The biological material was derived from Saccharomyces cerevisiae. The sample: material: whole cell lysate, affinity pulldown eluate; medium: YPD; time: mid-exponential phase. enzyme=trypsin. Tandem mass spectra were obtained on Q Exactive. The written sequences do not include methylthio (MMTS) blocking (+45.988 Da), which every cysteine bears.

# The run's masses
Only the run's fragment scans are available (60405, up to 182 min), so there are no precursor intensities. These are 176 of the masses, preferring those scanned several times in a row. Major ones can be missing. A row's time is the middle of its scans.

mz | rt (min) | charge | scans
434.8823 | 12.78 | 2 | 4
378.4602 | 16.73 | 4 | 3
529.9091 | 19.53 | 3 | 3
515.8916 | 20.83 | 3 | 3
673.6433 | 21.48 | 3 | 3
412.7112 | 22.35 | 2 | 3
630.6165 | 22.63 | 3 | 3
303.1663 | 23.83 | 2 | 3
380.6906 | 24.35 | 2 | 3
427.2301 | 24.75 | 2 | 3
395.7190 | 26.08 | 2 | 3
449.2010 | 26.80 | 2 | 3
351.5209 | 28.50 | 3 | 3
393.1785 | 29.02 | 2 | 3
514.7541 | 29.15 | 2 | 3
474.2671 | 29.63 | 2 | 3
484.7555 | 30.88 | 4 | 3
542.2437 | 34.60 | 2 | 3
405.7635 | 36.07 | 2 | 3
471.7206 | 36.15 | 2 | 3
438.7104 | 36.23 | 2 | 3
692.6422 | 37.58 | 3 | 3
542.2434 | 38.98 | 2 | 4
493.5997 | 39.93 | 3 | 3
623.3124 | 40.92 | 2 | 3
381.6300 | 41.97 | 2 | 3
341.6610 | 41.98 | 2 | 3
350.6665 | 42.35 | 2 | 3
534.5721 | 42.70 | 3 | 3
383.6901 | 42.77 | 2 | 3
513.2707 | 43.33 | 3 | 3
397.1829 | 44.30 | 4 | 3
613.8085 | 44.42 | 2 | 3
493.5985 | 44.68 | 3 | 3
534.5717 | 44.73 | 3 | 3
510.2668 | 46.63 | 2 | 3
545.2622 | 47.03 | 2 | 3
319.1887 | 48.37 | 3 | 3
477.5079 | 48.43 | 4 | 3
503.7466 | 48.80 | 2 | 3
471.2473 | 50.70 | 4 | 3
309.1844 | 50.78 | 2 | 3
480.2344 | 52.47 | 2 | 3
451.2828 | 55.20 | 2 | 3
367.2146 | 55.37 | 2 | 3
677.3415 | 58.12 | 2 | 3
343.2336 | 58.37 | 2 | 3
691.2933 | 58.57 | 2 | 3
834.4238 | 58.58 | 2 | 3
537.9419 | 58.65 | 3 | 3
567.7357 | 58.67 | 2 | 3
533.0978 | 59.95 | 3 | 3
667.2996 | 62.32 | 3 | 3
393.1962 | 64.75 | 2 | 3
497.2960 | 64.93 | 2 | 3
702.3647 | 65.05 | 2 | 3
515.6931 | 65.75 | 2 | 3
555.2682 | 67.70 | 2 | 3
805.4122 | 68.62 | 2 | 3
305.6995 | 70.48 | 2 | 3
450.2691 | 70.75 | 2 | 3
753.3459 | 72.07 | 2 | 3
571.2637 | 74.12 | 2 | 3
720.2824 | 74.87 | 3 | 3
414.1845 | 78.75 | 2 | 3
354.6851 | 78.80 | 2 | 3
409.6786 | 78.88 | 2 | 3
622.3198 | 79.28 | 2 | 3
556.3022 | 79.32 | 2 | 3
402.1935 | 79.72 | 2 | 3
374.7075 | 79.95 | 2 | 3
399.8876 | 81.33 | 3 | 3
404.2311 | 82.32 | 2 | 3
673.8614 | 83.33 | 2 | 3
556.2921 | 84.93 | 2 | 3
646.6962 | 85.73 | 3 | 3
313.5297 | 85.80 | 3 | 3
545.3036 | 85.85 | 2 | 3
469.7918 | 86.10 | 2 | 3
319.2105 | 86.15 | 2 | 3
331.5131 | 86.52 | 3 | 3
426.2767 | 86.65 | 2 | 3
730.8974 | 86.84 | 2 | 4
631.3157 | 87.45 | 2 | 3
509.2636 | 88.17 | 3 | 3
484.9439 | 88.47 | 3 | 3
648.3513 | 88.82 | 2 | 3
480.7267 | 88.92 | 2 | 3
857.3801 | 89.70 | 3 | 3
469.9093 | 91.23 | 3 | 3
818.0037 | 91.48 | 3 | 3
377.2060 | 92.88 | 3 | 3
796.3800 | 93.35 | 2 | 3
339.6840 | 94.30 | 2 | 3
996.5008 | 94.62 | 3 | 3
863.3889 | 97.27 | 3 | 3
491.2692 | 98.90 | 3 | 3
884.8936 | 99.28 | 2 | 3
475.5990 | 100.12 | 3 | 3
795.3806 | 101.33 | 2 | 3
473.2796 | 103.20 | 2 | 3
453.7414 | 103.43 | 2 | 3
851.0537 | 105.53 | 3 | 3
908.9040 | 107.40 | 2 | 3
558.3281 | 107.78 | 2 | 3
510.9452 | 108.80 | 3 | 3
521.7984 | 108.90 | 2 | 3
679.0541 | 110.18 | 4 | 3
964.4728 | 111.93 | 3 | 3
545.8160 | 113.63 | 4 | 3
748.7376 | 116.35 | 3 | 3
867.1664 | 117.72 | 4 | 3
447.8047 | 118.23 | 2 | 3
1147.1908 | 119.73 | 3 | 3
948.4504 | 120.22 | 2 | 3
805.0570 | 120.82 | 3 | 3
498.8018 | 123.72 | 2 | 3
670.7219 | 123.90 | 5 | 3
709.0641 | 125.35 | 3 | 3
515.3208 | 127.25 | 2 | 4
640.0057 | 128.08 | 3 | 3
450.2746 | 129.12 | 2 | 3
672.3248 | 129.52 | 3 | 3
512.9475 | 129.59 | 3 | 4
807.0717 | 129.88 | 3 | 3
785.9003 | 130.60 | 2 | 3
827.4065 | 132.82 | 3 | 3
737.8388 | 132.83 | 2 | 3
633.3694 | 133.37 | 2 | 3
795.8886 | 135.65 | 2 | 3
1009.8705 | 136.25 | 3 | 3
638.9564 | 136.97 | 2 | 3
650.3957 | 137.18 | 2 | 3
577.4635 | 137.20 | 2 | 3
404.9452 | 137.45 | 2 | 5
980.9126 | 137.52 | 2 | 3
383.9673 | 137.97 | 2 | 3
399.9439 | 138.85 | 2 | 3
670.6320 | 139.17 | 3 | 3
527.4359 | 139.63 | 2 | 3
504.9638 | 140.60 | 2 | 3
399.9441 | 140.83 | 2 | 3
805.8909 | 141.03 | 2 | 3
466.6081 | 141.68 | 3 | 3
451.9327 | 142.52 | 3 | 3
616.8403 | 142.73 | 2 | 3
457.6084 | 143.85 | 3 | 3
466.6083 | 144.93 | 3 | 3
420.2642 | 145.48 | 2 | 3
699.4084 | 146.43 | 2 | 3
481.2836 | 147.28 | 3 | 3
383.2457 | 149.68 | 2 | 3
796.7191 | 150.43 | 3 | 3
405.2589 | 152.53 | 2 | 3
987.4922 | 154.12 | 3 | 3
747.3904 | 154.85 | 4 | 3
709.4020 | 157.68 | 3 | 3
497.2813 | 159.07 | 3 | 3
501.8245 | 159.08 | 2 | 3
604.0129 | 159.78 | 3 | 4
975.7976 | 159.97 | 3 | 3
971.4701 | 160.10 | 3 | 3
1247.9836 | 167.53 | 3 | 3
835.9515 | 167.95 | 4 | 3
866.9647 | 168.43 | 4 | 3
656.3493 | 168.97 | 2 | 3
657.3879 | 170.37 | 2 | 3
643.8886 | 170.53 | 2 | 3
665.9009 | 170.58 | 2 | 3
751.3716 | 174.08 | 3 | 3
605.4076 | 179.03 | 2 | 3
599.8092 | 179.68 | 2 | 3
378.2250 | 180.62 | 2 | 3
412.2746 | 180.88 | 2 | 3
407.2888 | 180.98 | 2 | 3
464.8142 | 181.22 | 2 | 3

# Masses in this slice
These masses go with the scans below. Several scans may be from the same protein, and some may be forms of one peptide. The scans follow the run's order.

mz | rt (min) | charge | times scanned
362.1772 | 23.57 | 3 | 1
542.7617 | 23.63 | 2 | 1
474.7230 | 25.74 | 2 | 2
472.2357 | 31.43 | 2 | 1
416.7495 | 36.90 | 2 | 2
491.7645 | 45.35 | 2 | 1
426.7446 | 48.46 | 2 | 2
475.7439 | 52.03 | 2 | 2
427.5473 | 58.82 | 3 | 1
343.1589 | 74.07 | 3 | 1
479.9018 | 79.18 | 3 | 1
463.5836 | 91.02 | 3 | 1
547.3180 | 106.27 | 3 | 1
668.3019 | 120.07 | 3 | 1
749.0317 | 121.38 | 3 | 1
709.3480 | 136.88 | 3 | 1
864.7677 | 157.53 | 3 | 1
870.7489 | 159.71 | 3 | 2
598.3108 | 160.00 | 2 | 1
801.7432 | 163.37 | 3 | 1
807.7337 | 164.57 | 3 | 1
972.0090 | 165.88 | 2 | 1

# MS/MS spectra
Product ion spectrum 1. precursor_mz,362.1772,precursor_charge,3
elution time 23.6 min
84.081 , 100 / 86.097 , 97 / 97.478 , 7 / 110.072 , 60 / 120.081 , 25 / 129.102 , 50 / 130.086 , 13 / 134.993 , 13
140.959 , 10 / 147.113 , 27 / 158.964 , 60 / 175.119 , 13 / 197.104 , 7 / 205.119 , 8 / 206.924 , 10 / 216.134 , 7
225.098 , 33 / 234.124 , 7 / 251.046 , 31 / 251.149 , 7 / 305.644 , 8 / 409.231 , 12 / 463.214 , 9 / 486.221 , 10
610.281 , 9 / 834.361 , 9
Matches: {"LHSHFDNSK": 0.99}
Protein: Nucleoporin NUP133 (NUP133, P36161)
Peak identities: 84.081 imm(K-NH3), 86.097 imm(L/I), 110.072 imm(H), 120.081 imm(F), 129.102 y1-H2O, 130.086 y1-NH3, 147.113 y1, 197.104 int. HS-CO, 216.134 y2-H2O, 225.098 int. HS, 251.149 b2, 305.644 y5++, 463.214 y4, 486.221 y8++, 610.281 y5

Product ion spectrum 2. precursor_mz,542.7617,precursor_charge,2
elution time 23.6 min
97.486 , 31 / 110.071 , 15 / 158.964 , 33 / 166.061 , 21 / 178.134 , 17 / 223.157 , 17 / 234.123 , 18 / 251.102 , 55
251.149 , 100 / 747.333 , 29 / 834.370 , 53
Matches: {"LHSHFDNSK": 0.90}
Protein: Nucleoporin NUP133 (NUP133, P36161)
Peak identities: 110.071 imm(H), 223.157 a2, 251.149 b2, 747.333 y6, 834.370 y7

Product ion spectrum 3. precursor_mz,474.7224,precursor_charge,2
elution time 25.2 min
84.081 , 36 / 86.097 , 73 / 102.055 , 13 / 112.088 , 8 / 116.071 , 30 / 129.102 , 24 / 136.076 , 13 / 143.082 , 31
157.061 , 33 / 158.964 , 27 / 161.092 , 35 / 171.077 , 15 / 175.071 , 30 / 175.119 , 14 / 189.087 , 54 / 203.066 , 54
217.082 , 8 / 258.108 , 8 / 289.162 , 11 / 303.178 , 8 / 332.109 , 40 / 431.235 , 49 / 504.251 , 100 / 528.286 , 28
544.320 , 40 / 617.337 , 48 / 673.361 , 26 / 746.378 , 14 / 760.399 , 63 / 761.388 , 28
Matches: {"SDEISQNR": 0.99}
Protein: Nucleoporin NUP170 (NUP170, P38181)
Peak identities: 86.097 imm(L/I), 102.055 imm(E), 112.088 imm(R-NH3), 175.071 a2, 175.119 y1, 203.066 b2, 289.162 y2, 332.109 b3, 504.251 y4, 617.337 y5, 746.378 y6
Further peaks fit a co-eluting peptide: STSEIQQR/2 at m/z 474.74, with 189.087 b2, 303.178 y2, 431.235 y3, 544.320 y4, 673.361 y5, 760.399 y6

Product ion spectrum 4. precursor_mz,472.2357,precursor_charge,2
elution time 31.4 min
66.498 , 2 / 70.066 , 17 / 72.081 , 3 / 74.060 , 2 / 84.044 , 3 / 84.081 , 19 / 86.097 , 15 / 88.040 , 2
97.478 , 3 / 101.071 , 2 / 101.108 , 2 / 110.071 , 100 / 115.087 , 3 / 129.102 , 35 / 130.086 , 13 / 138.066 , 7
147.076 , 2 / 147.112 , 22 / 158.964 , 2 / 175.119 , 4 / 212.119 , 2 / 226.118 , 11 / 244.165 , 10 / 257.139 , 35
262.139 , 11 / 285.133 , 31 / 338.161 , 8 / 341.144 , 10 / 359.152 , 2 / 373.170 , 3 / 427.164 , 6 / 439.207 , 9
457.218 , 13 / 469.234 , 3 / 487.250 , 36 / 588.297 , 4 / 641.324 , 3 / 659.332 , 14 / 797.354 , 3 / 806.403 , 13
Matches: {"HFATPQDK": 0.99}
Protein: Mannosyl-oligosaccharide glucosidase (CWH41, P53008)
Peak identities: 70.066 imm(P), 74.060 imm(T), 84.044 imm(Q-NH3), 84.081 imm(K-NH3), 88.040 imm(D), 101.071 imm(Q), 101.108 imm(K), 110.071 imm(H), 129.102 y1-H2O, 130.086 y1-NH3, 147.112 y1, 226.118 int. PQ, 257.139 a2, 262.139 y2, 285.133 b2, 338.161 b3-H2O, 341.144 int. PQD, 373.170 y3-NH3, 439.207 b4-H2O, 457.218 b4, 469.234 y4-H2O, 487.250 y4, 588.297 y5, 641.324 y6-H2O, 659.332 y6, 797.354 b7, 806.403 y7

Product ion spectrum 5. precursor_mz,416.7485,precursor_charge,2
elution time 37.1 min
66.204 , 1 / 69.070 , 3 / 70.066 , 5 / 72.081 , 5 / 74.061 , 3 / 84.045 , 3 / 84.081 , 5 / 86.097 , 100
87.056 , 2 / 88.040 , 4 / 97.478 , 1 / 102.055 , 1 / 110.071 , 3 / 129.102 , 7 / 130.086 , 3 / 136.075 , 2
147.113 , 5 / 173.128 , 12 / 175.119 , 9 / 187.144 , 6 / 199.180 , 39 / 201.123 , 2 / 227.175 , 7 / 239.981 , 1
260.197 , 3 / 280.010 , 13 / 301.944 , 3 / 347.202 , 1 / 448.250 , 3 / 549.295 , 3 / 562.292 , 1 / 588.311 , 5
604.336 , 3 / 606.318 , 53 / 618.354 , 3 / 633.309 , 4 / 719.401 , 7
Matches: {"IIGTTTAR": 0.99}
Protein: Nucleoporin NUP170 (NUP170, P38181)
Peak identities: 74.061 imm(T), 86.097 imm(L/I), 175.119 y1, 199.180 a2, 227.175 b2, 347.202 y3, 448.250 y4, 549.295 y5, 588.311 y6-H2O, 606.318 y6, 719.401 y7

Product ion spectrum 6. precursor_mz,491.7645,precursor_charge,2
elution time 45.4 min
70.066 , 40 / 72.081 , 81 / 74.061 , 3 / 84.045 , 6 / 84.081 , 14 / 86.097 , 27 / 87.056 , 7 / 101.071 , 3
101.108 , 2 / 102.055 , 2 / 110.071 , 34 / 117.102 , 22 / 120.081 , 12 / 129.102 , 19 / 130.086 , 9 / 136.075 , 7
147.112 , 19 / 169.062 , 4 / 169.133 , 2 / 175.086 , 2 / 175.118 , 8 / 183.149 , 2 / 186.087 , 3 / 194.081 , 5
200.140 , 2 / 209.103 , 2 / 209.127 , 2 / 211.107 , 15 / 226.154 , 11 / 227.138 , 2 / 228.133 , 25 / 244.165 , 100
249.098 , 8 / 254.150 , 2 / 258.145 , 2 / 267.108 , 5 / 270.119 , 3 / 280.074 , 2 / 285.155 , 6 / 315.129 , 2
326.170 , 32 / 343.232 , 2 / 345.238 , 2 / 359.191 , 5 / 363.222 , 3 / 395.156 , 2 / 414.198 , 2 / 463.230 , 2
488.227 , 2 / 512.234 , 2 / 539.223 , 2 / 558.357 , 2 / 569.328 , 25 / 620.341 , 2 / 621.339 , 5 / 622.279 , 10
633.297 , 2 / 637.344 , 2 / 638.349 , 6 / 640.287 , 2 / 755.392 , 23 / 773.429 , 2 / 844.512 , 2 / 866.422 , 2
Matches: {"VQGEPLDPK": 0.99}
Protein: Mannosyl-oligosaccharide glucosidase (CWH41, P53008)
Peak identities: 70.066 imm(P), 72.081 imm(V), 84.045 imm(E-H2O), 84.081 imm(K-NH3), 86.097 imm(L/I), 101.071 imm(Q), 101.108 imm(K), 102.055 imm(E), 129.102 y1-H2O, 130.086 y1-NH3, 147.112 y1, 186.087 int. QG, 200.140 a2, 211.107 b2-NH3, 226.154 y2-H2O, 227.138 y2-NH3, 228.133 b2, 244.165 y2, 285.155 b3, 315.129 int. QGE, 326.170 int. PLD, 359.191 y3, 414.198 b4, 569.328 y5, 755.392 y7, 866.422 y8-NH3

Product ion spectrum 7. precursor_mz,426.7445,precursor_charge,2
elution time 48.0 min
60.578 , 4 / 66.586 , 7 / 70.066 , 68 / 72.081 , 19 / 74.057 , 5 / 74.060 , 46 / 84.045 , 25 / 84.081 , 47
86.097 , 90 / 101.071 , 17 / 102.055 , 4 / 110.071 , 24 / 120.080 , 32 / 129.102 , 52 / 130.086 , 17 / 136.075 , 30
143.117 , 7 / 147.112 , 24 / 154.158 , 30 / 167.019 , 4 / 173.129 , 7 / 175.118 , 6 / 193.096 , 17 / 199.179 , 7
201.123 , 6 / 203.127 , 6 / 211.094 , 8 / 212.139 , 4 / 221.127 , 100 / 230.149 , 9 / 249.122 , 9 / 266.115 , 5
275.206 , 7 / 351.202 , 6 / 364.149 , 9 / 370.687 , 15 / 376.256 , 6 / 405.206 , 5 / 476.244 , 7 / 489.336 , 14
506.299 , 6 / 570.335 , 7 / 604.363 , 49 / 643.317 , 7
Matches: {"TFDLTKK": 0.99}
Protein: Mannosyl-oligosaccharide glucosidase (CWH41, P53008)
Peak identities: 74.060 a1, 84.081 imm(K-NH3), 86.097 imm(L/I), 120.080 imm(F), 129.102 y1-H2O, 130.086 y1-NH3, 147.112 y1, 212.139 int. TK-H2O, 221.127 a2, 230.149 int. TK, 249.122 b2, 275.206 y2, 364.149 b3, 376.256 y3, 489.336 y4, 604.363 y5

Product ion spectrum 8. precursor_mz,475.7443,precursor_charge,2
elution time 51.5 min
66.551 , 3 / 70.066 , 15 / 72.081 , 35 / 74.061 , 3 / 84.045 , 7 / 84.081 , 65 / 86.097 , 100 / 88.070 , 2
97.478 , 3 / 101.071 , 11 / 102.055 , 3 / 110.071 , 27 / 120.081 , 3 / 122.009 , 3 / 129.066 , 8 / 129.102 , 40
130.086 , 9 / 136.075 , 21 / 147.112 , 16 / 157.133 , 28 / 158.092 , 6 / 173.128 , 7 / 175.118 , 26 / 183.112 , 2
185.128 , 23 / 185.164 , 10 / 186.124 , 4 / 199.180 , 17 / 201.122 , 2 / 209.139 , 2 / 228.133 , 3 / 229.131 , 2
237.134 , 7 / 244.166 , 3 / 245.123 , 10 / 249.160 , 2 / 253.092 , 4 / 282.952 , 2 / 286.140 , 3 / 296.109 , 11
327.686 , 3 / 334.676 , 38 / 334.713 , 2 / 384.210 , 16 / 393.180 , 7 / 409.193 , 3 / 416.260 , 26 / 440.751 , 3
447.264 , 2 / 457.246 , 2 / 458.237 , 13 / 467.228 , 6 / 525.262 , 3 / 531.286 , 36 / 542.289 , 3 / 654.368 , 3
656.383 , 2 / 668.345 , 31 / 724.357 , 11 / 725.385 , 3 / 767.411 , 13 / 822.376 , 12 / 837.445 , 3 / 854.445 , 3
Matches: {"KGEVQICK": 0.98}
Protein: Nucleoporin NUP133 (NUP133, P36161)
Peak identities: 72.081 imm(V), 84.045 imm(E-H2O), 84.081 imm(K-NH3), 86.097 imm(L/I), 101.071 imm(Q), 102.055 imm(E), 129.102 y1-H2O, 130.086 y1-NH3, 147.112 y1, 186.124 b2, 286.140 int. GEV, 296.109 y2, 409.193 y3, 467.228 precursor-NH3++, 525.262 b5-NH3, 542.289 b5, 822.376 y7

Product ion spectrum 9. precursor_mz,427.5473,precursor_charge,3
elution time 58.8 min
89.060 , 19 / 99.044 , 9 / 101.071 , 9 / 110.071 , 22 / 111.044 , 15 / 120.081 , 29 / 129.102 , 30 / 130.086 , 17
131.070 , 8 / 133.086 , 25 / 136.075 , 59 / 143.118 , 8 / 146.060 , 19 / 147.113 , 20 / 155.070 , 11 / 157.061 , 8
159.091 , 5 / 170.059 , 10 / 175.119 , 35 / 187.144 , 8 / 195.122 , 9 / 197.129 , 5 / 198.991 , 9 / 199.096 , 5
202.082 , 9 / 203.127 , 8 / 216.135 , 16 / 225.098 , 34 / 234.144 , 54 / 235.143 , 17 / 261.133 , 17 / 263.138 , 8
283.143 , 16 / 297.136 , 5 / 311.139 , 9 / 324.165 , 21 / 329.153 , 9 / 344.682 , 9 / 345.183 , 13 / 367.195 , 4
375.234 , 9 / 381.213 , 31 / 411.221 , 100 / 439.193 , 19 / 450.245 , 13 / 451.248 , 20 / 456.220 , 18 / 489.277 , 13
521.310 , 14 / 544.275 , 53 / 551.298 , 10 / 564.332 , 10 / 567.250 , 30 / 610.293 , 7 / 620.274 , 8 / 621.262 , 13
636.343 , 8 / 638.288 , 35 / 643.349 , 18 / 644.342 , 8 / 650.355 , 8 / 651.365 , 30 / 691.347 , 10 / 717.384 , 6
Matches: {"SHVDQAVYFSK": 0.99}
Protein: Nucleoporin NUP133 (NUP133, P36161)
Peak identities: 101.071 imm(Q), 110.071 imm(H), 120.081 imm(F), 129.102 y1-H2O, 130.086 y1-NH3, 136.075 imm(Y), 147.113 y1, 216.135 y2-H2O, 225.098 b2, 234.144 y2, 235.143 int. VY-CO, 263.138 int. VY, 283.143 int. YF-CO, 311.139 int. YF, 324.165 b3, 381.213 y3, 439.193 b4, 544.275 y4, 567.250 b5, 610.293 a6, 620.274 b6-H2O, 621.262 b6-NH3, 638.288 b6, 643.349 y5

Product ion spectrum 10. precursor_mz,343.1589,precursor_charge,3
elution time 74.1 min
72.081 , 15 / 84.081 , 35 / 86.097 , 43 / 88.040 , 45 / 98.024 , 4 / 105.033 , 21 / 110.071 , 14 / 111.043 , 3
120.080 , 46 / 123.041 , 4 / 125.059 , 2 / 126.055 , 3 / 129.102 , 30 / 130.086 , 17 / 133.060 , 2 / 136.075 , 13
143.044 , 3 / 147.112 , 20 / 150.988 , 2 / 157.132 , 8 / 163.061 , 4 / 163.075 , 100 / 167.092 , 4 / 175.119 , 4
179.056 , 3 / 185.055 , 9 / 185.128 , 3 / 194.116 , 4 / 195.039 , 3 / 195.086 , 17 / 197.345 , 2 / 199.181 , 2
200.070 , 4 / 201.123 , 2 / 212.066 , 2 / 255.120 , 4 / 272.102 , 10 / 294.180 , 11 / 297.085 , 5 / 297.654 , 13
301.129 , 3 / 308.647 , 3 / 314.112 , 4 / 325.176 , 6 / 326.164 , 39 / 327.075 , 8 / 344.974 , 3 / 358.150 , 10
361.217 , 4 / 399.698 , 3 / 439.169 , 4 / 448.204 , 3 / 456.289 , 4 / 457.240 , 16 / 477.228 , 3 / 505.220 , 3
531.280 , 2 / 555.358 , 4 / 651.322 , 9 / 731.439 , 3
Matches: {"DNFGHYFK": 0.99}
Protein: Mannosyl-oligosaccharide glucosidase (CWH41, P53008)
Peak identities: 84.081 imm(K-NH3), 88.040 a1, 110.071 imm(H), 120.080 imm(F), 129.102 y1-H2O, 130.086 y1-NH3, 136.075 imm(Y), 147.112 y1, 212.066 b2-H2O, 294.180 y2, 297.654 y4++, 326.164 y5++, 358.150 int. GHY, 399.698 y6++, 448.204 y7-NH3++, 457.240 y3, 505.220 int. FGHY, 651.322 y5

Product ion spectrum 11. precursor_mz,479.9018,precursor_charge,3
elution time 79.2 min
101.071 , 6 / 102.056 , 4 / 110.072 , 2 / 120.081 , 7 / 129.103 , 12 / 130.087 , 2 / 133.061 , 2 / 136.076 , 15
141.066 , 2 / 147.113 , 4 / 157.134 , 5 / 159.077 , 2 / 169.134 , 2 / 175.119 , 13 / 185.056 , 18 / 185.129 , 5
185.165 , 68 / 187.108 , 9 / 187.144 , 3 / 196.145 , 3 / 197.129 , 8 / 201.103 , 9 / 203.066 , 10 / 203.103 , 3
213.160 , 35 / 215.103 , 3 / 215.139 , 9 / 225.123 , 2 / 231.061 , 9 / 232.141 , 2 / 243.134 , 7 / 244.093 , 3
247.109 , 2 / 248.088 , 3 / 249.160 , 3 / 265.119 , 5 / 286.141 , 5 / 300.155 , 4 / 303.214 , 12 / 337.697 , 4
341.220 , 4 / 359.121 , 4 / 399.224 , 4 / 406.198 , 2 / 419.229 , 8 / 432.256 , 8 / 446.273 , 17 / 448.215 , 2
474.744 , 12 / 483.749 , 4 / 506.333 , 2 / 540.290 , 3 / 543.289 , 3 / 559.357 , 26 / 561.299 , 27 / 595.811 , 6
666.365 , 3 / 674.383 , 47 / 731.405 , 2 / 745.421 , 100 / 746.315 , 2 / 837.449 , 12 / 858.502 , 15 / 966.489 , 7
Matches: {"DDQLEYLEEKR": 0.99}
Protein: ATP-dependent molecular chaperone HSC82 (HSC82, P15108) (or a close relative)
Peak identities: 101.071 imm(Q), 102.056 imm(E), 136.076 imm(Y), 175.119 y1, 203.066 a2, 231.061 b2, 303.214 y2, 337.697 y5++, 359.121 b3, 406.198 int. LEY, 419.229 y6++, 432.256 y3, 474.744 y7-H2O++, 483.749 y7++, 540.290 y8++, 543.289 y4-H2O, 561.299 y4, 595.811 y9-NH3++, 674.383 y5, 837.449 y6, 966.489 y7

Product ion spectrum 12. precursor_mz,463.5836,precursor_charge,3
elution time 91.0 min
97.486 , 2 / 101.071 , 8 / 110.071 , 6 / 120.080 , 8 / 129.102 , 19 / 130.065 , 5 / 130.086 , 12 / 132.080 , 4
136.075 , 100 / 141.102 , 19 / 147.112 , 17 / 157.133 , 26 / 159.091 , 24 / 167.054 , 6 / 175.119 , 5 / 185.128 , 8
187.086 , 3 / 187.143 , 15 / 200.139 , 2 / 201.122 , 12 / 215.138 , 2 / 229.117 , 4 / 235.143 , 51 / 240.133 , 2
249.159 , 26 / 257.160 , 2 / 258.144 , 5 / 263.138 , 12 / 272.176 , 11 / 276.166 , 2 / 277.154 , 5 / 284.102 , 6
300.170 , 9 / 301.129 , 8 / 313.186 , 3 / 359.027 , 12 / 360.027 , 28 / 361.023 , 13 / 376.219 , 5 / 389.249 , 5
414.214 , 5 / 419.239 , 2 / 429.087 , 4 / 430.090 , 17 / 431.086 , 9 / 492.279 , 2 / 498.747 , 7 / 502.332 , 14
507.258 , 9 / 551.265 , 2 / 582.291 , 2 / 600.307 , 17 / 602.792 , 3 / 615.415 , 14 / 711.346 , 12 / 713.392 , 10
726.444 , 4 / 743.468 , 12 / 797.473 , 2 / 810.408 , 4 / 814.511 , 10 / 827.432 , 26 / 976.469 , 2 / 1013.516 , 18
Matches: {"VYIWNIHSTQK": 0.99}
Protein: Nucleoporin NUP133 (NUP133, P36161)
Peak identities: 101.071 imm(Q), 110.071 imm(H), 129.102 y1-H2O, 130.086 y1-NH3, 136.075 imm(Y), 147.112 y1, 159.091 imm(W), 235.143 a2, 249.159 int. YI-CO, 257.160 y2-H2O, 258.144 y2-NH3, 263.138 b2, 272.176 int. IW-CO, 277.154 int. YI, 300.170 int. IW, 301.129 int. WN, 376.219 b3, 414.214 y7++, 498.747 b8-NH3++, 507.258 b8++, 582.291 y5-H2O, 600.307 y5, 713.392 y6, 810.408 y7-NH3, 827.432 y7, 1013.516 b8

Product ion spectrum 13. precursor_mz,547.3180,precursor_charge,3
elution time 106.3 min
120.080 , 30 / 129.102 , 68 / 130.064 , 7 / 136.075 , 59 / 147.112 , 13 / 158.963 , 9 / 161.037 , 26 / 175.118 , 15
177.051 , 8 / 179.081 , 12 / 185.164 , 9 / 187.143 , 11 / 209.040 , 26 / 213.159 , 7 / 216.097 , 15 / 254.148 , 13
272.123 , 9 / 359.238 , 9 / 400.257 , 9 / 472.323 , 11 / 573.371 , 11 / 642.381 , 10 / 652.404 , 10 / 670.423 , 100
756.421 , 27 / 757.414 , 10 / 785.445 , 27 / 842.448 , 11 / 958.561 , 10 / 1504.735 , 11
Matches: {"KITLADNVDPTIIAR": 0.99}
Protein: Mitochondrial inner membrane i-AAA protease supercomplex subunit YME1 (YME1, P32795)
Peak identities: 175.118 y1, 359.238 y3, 472.323 y4, 573.371 y5, 642.381 b6, 652.404 y6-H2O, 670.423 y6, 756.421 b7, 785.445 y7

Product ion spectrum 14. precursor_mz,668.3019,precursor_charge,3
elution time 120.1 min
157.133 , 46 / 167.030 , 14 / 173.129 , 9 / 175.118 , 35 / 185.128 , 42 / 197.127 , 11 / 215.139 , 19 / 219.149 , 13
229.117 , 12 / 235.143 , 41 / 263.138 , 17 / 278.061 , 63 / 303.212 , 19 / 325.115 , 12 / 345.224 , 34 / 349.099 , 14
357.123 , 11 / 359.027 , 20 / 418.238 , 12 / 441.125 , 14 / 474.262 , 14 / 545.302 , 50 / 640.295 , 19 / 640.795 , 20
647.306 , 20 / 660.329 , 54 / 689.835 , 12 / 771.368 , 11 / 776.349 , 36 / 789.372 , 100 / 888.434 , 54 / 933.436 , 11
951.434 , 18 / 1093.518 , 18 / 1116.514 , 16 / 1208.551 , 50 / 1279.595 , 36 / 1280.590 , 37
Matches: {"LACQYVAN(+0.98)GFLENDDRK": 0.99}
Protein: Nucleoporin NUP170 (NUP170, P38181)
Peak identities: 157.133 a2, 185.128 b2, 303.212 y2, 349.099 int. ACQ, 418.238 y3, 441.125 int. CQY, 640.295 y11++, 640.795 y11++ iso1, 647.306 y5, 689.835 y12++, 771.368 y13++, 776.349 y6, 1093.518 y9, 1208.551 y10, 1279.595 y11, 1280.590 y11 iso1

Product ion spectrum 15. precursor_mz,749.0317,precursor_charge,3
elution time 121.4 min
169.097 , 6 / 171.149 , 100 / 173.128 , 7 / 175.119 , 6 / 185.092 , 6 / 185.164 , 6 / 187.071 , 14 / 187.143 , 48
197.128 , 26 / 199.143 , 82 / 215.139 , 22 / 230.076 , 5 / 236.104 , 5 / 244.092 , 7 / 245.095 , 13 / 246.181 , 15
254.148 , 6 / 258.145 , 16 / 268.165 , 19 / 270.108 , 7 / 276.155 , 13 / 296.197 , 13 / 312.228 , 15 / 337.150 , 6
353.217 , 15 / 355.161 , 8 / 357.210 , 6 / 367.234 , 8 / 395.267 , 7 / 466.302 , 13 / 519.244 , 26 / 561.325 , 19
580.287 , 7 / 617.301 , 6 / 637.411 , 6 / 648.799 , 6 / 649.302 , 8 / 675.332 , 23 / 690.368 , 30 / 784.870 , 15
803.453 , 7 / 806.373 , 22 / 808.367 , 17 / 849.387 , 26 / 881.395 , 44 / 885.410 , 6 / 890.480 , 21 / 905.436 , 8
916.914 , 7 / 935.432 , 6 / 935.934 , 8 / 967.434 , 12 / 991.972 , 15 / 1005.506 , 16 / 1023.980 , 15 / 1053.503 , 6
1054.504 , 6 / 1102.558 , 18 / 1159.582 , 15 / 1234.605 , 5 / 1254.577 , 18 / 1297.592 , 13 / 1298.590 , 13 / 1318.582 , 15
Matches: {"FDKQFSFGEGPDSIESVEVK": 0.80, "FDKKFSFGEGPDSIESVEVK": 0.10}
Protein: Mannosyl-oligosaccharide glucosidase (CWH41, P53008), if the peptide is right
Peak identities for the leading candidate: 245.095 b2-H2O, 246.181 y2, 357.210 y3-H2O, 561.325 y5, 580.287 y11++, 649.302 b5-NH3, 690.368 y6, 803.453 y7, 890.480 y8, 935.934 b17++, 991.972 y18++, 1005.506 y9, 1102.558 y10, 1159.582 y11

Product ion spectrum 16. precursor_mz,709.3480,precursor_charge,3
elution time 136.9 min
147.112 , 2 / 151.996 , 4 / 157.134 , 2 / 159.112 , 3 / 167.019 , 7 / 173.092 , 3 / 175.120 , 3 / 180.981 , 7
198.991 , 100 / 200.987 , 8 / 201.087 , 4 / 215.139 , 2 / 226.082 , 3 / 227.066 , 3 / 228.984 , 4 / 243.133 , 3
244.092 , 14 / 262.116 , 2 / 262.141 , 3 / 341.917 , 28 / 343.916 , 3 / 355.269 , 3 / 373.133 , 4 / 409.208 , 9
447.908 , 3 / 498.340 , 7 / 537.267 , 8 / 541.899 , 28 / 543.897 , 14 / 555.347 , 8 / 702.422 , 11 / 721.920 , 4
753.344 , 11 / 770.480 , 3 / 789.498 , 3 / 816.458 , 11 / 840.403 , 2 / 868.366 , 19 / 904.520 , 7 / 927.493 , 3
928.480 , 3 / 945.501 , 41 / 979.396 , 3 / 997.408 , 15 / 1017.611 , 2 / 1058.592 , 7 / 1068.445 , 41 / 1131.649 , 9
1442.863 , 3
Matches: {"KLIEAFNEIAEDSEQFDK": 0.99}
Protein: ATP-dependent molecular chaperone HSC82 (HSC82, P15108)
Peak identities: 147.112 y1, 173.092 int. EA-CO, 201.087 int. EA, 215.139 int. IE-CO, 226.082 int. NE-H2O, 243.133 int. IE, 244.092 int. NE, 262.116 int. FN, 262.141 y2, 355.269 b3, 409.208 y3, 537.267 y4, 555.347 b5, 702.422 b6, 753.344 y6, 816.458 b7, 868.366 y7, 927.493 b8-H2O, 928.480 b8-NH3, 945.501 b8, 979.396 y8-H2O, 997.408 y8, 1058.592 b9, 1068.445 y9

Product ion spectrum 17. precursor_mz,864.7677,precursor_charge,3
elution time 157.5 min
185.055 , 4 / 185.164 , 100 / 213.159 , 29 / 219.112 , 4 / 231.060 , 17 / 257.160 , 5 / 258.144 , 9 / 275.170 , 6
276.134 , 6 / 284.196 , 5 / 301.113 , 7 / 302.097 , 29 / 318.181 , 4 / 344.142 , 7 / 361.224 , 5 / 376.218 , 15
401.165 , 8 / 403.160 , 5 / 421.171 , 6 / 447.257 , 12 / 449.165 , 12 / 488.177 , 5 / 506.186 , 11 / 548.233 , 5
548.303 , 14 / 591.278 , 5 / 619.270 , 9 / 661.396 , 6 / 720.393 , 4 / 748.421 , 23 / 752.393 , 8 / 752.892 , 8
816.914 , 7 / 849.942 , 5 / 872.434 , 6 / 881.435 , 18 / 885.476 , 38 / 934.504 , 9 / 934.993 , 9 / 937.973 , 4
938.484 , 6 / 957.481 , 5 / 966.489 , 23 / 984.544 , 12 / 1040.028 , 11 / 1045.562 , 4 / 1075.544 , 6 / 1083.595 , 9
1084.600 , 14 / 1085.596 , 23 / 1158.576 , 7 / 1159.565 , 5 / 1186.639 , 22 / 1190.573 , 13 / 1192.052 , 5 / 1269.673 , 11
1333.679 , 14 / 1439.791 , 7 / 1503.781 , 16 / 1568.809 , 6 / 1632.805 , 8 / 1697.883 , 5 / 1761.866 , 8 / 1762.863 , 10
Matches: no reliable match

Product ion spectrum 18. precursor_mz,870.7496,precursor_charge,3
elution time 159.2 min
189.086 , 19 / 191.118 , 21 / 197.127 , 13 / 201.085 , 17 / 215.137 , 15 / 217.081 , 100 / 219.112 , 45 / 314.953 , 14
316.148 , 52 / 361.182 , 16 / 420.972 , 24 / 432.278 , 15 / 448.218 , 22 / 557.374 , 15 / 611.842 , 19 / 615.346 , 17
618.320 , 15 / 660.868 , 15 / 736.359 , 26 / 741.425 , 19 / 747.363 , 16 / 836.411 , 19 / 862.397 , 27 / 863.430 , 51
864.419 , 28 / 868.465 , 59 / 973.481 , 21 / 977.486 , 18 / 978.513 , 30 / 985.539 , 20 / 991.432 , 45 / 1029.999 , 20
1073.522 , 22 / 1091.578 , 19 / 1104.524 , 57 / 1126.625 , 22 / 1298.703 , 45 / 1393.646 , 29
Matches: {"KSQTGLIDEYEEILEDEGIWDK": 0.90}
Protein: Mannosyl-oligosaccharide glucosidase (CWH41, P53008)
Peak identities: 448.218 y3, 615.346 b6, 618.320 y5, 747.363 y6, 862.397 y7, 991.432 y8, 1073.522 b19-NH3++, 1104.524 y9, 1393.646 b12

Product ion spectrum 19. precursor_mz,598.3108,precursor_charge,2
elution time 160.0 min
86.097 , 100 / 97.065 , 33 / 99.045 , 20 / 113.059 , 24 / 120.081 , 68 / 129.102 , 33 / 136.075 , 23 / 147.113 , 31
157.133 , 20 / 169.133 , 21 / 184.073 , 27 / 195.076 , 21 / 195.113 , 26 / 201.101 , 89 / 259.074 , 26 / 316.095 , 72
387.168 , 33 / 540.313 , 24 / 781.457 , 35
Matches: {"(-17.03)-QM(+15.99)GVLQFFVK": 0.98}
Protein: Nucleoporin NUP133 (NUP133, P36161)
Peak identities: 86.097 imm(L/I), 120.081 imm(F), 129.102 y1-H2O, 147.113 y1, 195.076 b2-CH4SO, 259.074 b2, 316.095 b3, 540.313 y4, 781.457 y6

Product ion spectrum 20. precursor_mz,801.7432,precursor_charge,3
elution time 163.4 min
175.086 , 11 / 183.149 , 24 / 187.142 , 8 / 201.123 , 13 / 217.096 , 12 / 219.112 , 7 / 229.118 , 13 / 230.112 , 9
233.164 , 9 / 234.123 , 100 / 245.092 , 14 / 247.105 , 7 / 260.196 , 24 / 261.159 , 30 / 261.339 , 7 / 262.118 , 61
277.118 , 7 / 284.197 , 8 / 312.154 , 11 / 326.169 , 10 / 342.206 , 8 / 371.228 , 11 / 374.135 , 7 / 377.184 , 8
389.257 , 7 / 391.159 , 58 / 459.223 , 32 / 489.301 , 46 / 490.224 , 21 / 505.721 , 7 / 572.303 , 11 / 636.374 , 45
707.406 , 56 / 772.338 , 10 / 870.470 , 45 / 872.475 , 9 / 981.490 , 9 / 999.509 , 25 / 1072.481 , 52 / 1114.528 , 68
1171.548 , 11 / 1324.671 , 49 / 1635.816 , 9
Matches: {"NFEVLFLTDPIDEYAFTQLK": 0.99}
Protein: ATP-dependent molecular chaperone HSC82 (HSC82, P15108) (or a close relative)
Peak identities: 201.123 int. EV-CO, 219.112 int. AF, 229.118 int. EV, 230.112 int. TQ, 233.164 int. LF-CO, 234.123 a2, 245.092 b2-NH3, 260.196 y2, 261.159 int. LF, 262.118 b2, 277.118 int. FE, 326.169 int. DPI, 371.228 y3-NH3, 374.135 b3-NH3, 391.159 b3, 489.301 y4, 490.224 b4, 636.374 y5, 707.406 y6, 870.470 y7, 981.490 y8-H2O, 999.509 y8, 1114.528 y9, 1324.671 y11, 1635.816 y14-H2O

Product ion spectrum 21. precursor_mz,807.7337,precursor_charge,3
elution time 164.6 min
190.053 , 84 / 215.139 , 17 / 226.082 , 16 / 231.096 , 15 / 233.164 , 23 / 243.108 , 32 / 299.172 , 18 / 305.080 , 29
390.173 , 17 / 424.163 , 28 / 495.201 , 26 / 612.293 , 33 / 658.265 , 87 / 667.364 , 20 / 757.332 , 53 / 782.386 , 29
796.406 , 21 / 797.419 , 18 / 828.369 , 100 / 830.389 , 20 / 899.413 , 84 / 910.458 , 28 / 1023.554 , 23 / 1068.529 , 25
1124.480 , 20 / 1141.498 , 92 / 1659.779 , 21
Matches: {"GTPGLSGAELANLVNQAAVYACQK": 0.90}
Protein: Mitochondrial inner membrane i-AAA protease supercomplex subunit YME1 (YME1, P32795)
Peak identities: 243.108 int. NQ, 424.163 y3, 495.201 y4, 658.265 y5, 757.332 y6, 828.369 y7, 899.413 y8, 1068.529 b12, 1124.480 y10-NH3, 1141.498 y10

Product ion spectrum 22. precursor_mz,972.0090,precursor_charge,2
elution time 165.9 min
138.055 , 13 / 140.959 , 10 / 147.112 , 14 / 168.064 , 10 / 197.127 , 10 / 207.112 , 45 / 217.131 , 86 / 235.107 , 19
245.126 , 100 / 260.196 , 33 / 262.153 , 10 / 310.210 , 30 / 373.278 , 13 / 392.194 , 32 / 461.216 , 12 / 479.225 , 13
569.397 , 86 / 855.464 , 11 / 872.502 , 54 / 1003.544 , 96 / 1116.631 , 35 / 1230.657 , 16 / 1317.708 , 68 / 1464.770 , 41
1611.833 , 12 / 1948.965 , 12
Matches: {"SFPFFSNLMSSEPVLLK": 0.90}
Protein: Nucleoporin NUP170 (NUP170, P38181)
Peak identities: 147.112 y1, 197.127 int. PV, 207.112 a2, 217.131 int. FP-CO, 235.107 b2, 245.126 int. FP, 260.196 y2, 310.210 int. PVL, 373.278 y3, 392.194 int. FPF, 461.216 b4-H2O, 479.225 b4, 569.397 y5, 855.464 y8-NH3, 872.502 y8, 1003.544 y9, 1116.631 y10, 1230.657 y11, 1317.708 y12, 1464.770 y13, 1611.833 y14

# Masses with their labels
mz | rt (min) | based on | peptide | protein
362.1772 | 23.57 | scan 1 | LHSHFDNSK | NUP133
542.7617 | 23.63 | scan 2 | LHSHFDNSK | NUP133
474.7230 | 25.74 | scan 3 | SDEISQNR | NUP170
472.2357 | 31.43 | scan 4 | HFATPQDK | CWH41
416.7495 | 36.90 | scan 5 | IIGTTTAR | NUP170
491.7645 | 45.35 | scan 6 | VQGEPLDPK | CWH41
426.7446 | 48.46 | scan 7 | TFDLTKK | CWH41
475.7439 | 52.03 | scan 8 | KGEVQICK | NUP133
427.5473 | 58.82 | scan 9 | SHVDQAVYFSK | NUP133
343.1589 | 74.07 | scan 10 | DNFGHYFK | CWH41
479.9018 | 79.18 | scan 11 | DDQLEYLEEKR | HSC82 (or a close relative)
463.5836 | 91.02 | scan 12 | VYIWNIHSTQK | NUP133
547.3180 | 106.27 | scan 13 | KITLADNVDPTIIAR | YME1
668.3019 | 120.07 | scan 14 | LACQYVAN(+0.98)GFLENDDRK | NUP170
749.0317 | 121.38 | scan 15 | FDKQFSFGEGPDSIESVEVK (uncertain) | CWH41, if the peptide is right
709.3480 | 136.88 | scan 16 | KLIEAFNEIAEDSEQFDK | HSC82
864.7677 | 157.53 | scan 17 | unlabelled | -
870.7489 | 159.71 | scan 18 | KSQTGLIDEYEEILEDEGIWDK | CWH41
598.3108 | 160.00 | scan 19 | (-17.03)-QM(+15.99)GVLQFFVK | NUP133
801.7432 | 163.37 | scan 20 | NFEVLFLTDPIDEYAFTQLK | HSC82 (or a close relative)
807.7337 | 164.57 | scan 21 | GTPGLSGAELANLVNQAAVYACQK | YME1
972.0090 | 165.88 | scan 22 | SFPFFSNLMSSEPVLLK | NUP170

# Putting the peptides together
- Scans 1, 2, 8, 9, 12 and 19: 5 peptides of Nucleoporin NUP133 (NUP133, P36161). These scans cover residues 51-59, 105-115, 471-480, 496-506 and 966-973 of its 1157 residues.
- Scans 3, 5, 14 and 22: 4 peptides of Nucleoporin NUP170 (NUP170, P38181). These scans cover residues 401-408, 492-508, 819-826 and 1079-1095 of its 1502 residues.
- Scans 4, 6, 7, 10 and 18: 5 peptides of Mannosyl-oligosaccharide glucosidase (CWH41, P53008). These scans cover residues 88-95, 140-148, 201-208, 293-299 and 557-578 of its 833 residues. Scan 15 may belong here too.
- Scans 11, 16 and 20: 3 peptides of ATP-dependent molecular chaperone HSC82 (HSC82, P15108). These scans cover residues 179-189, 395-412 and 491-510 of its 705 residues. 2 of the peptides could also come from a close relative.
- Scans 13 and 21: 2 peptides of Mitochondrial inner membrane i-AAA protease supercomplex subunit YME1 (YME1, P32795). These scans cover residues 463-501 of its 747 residues.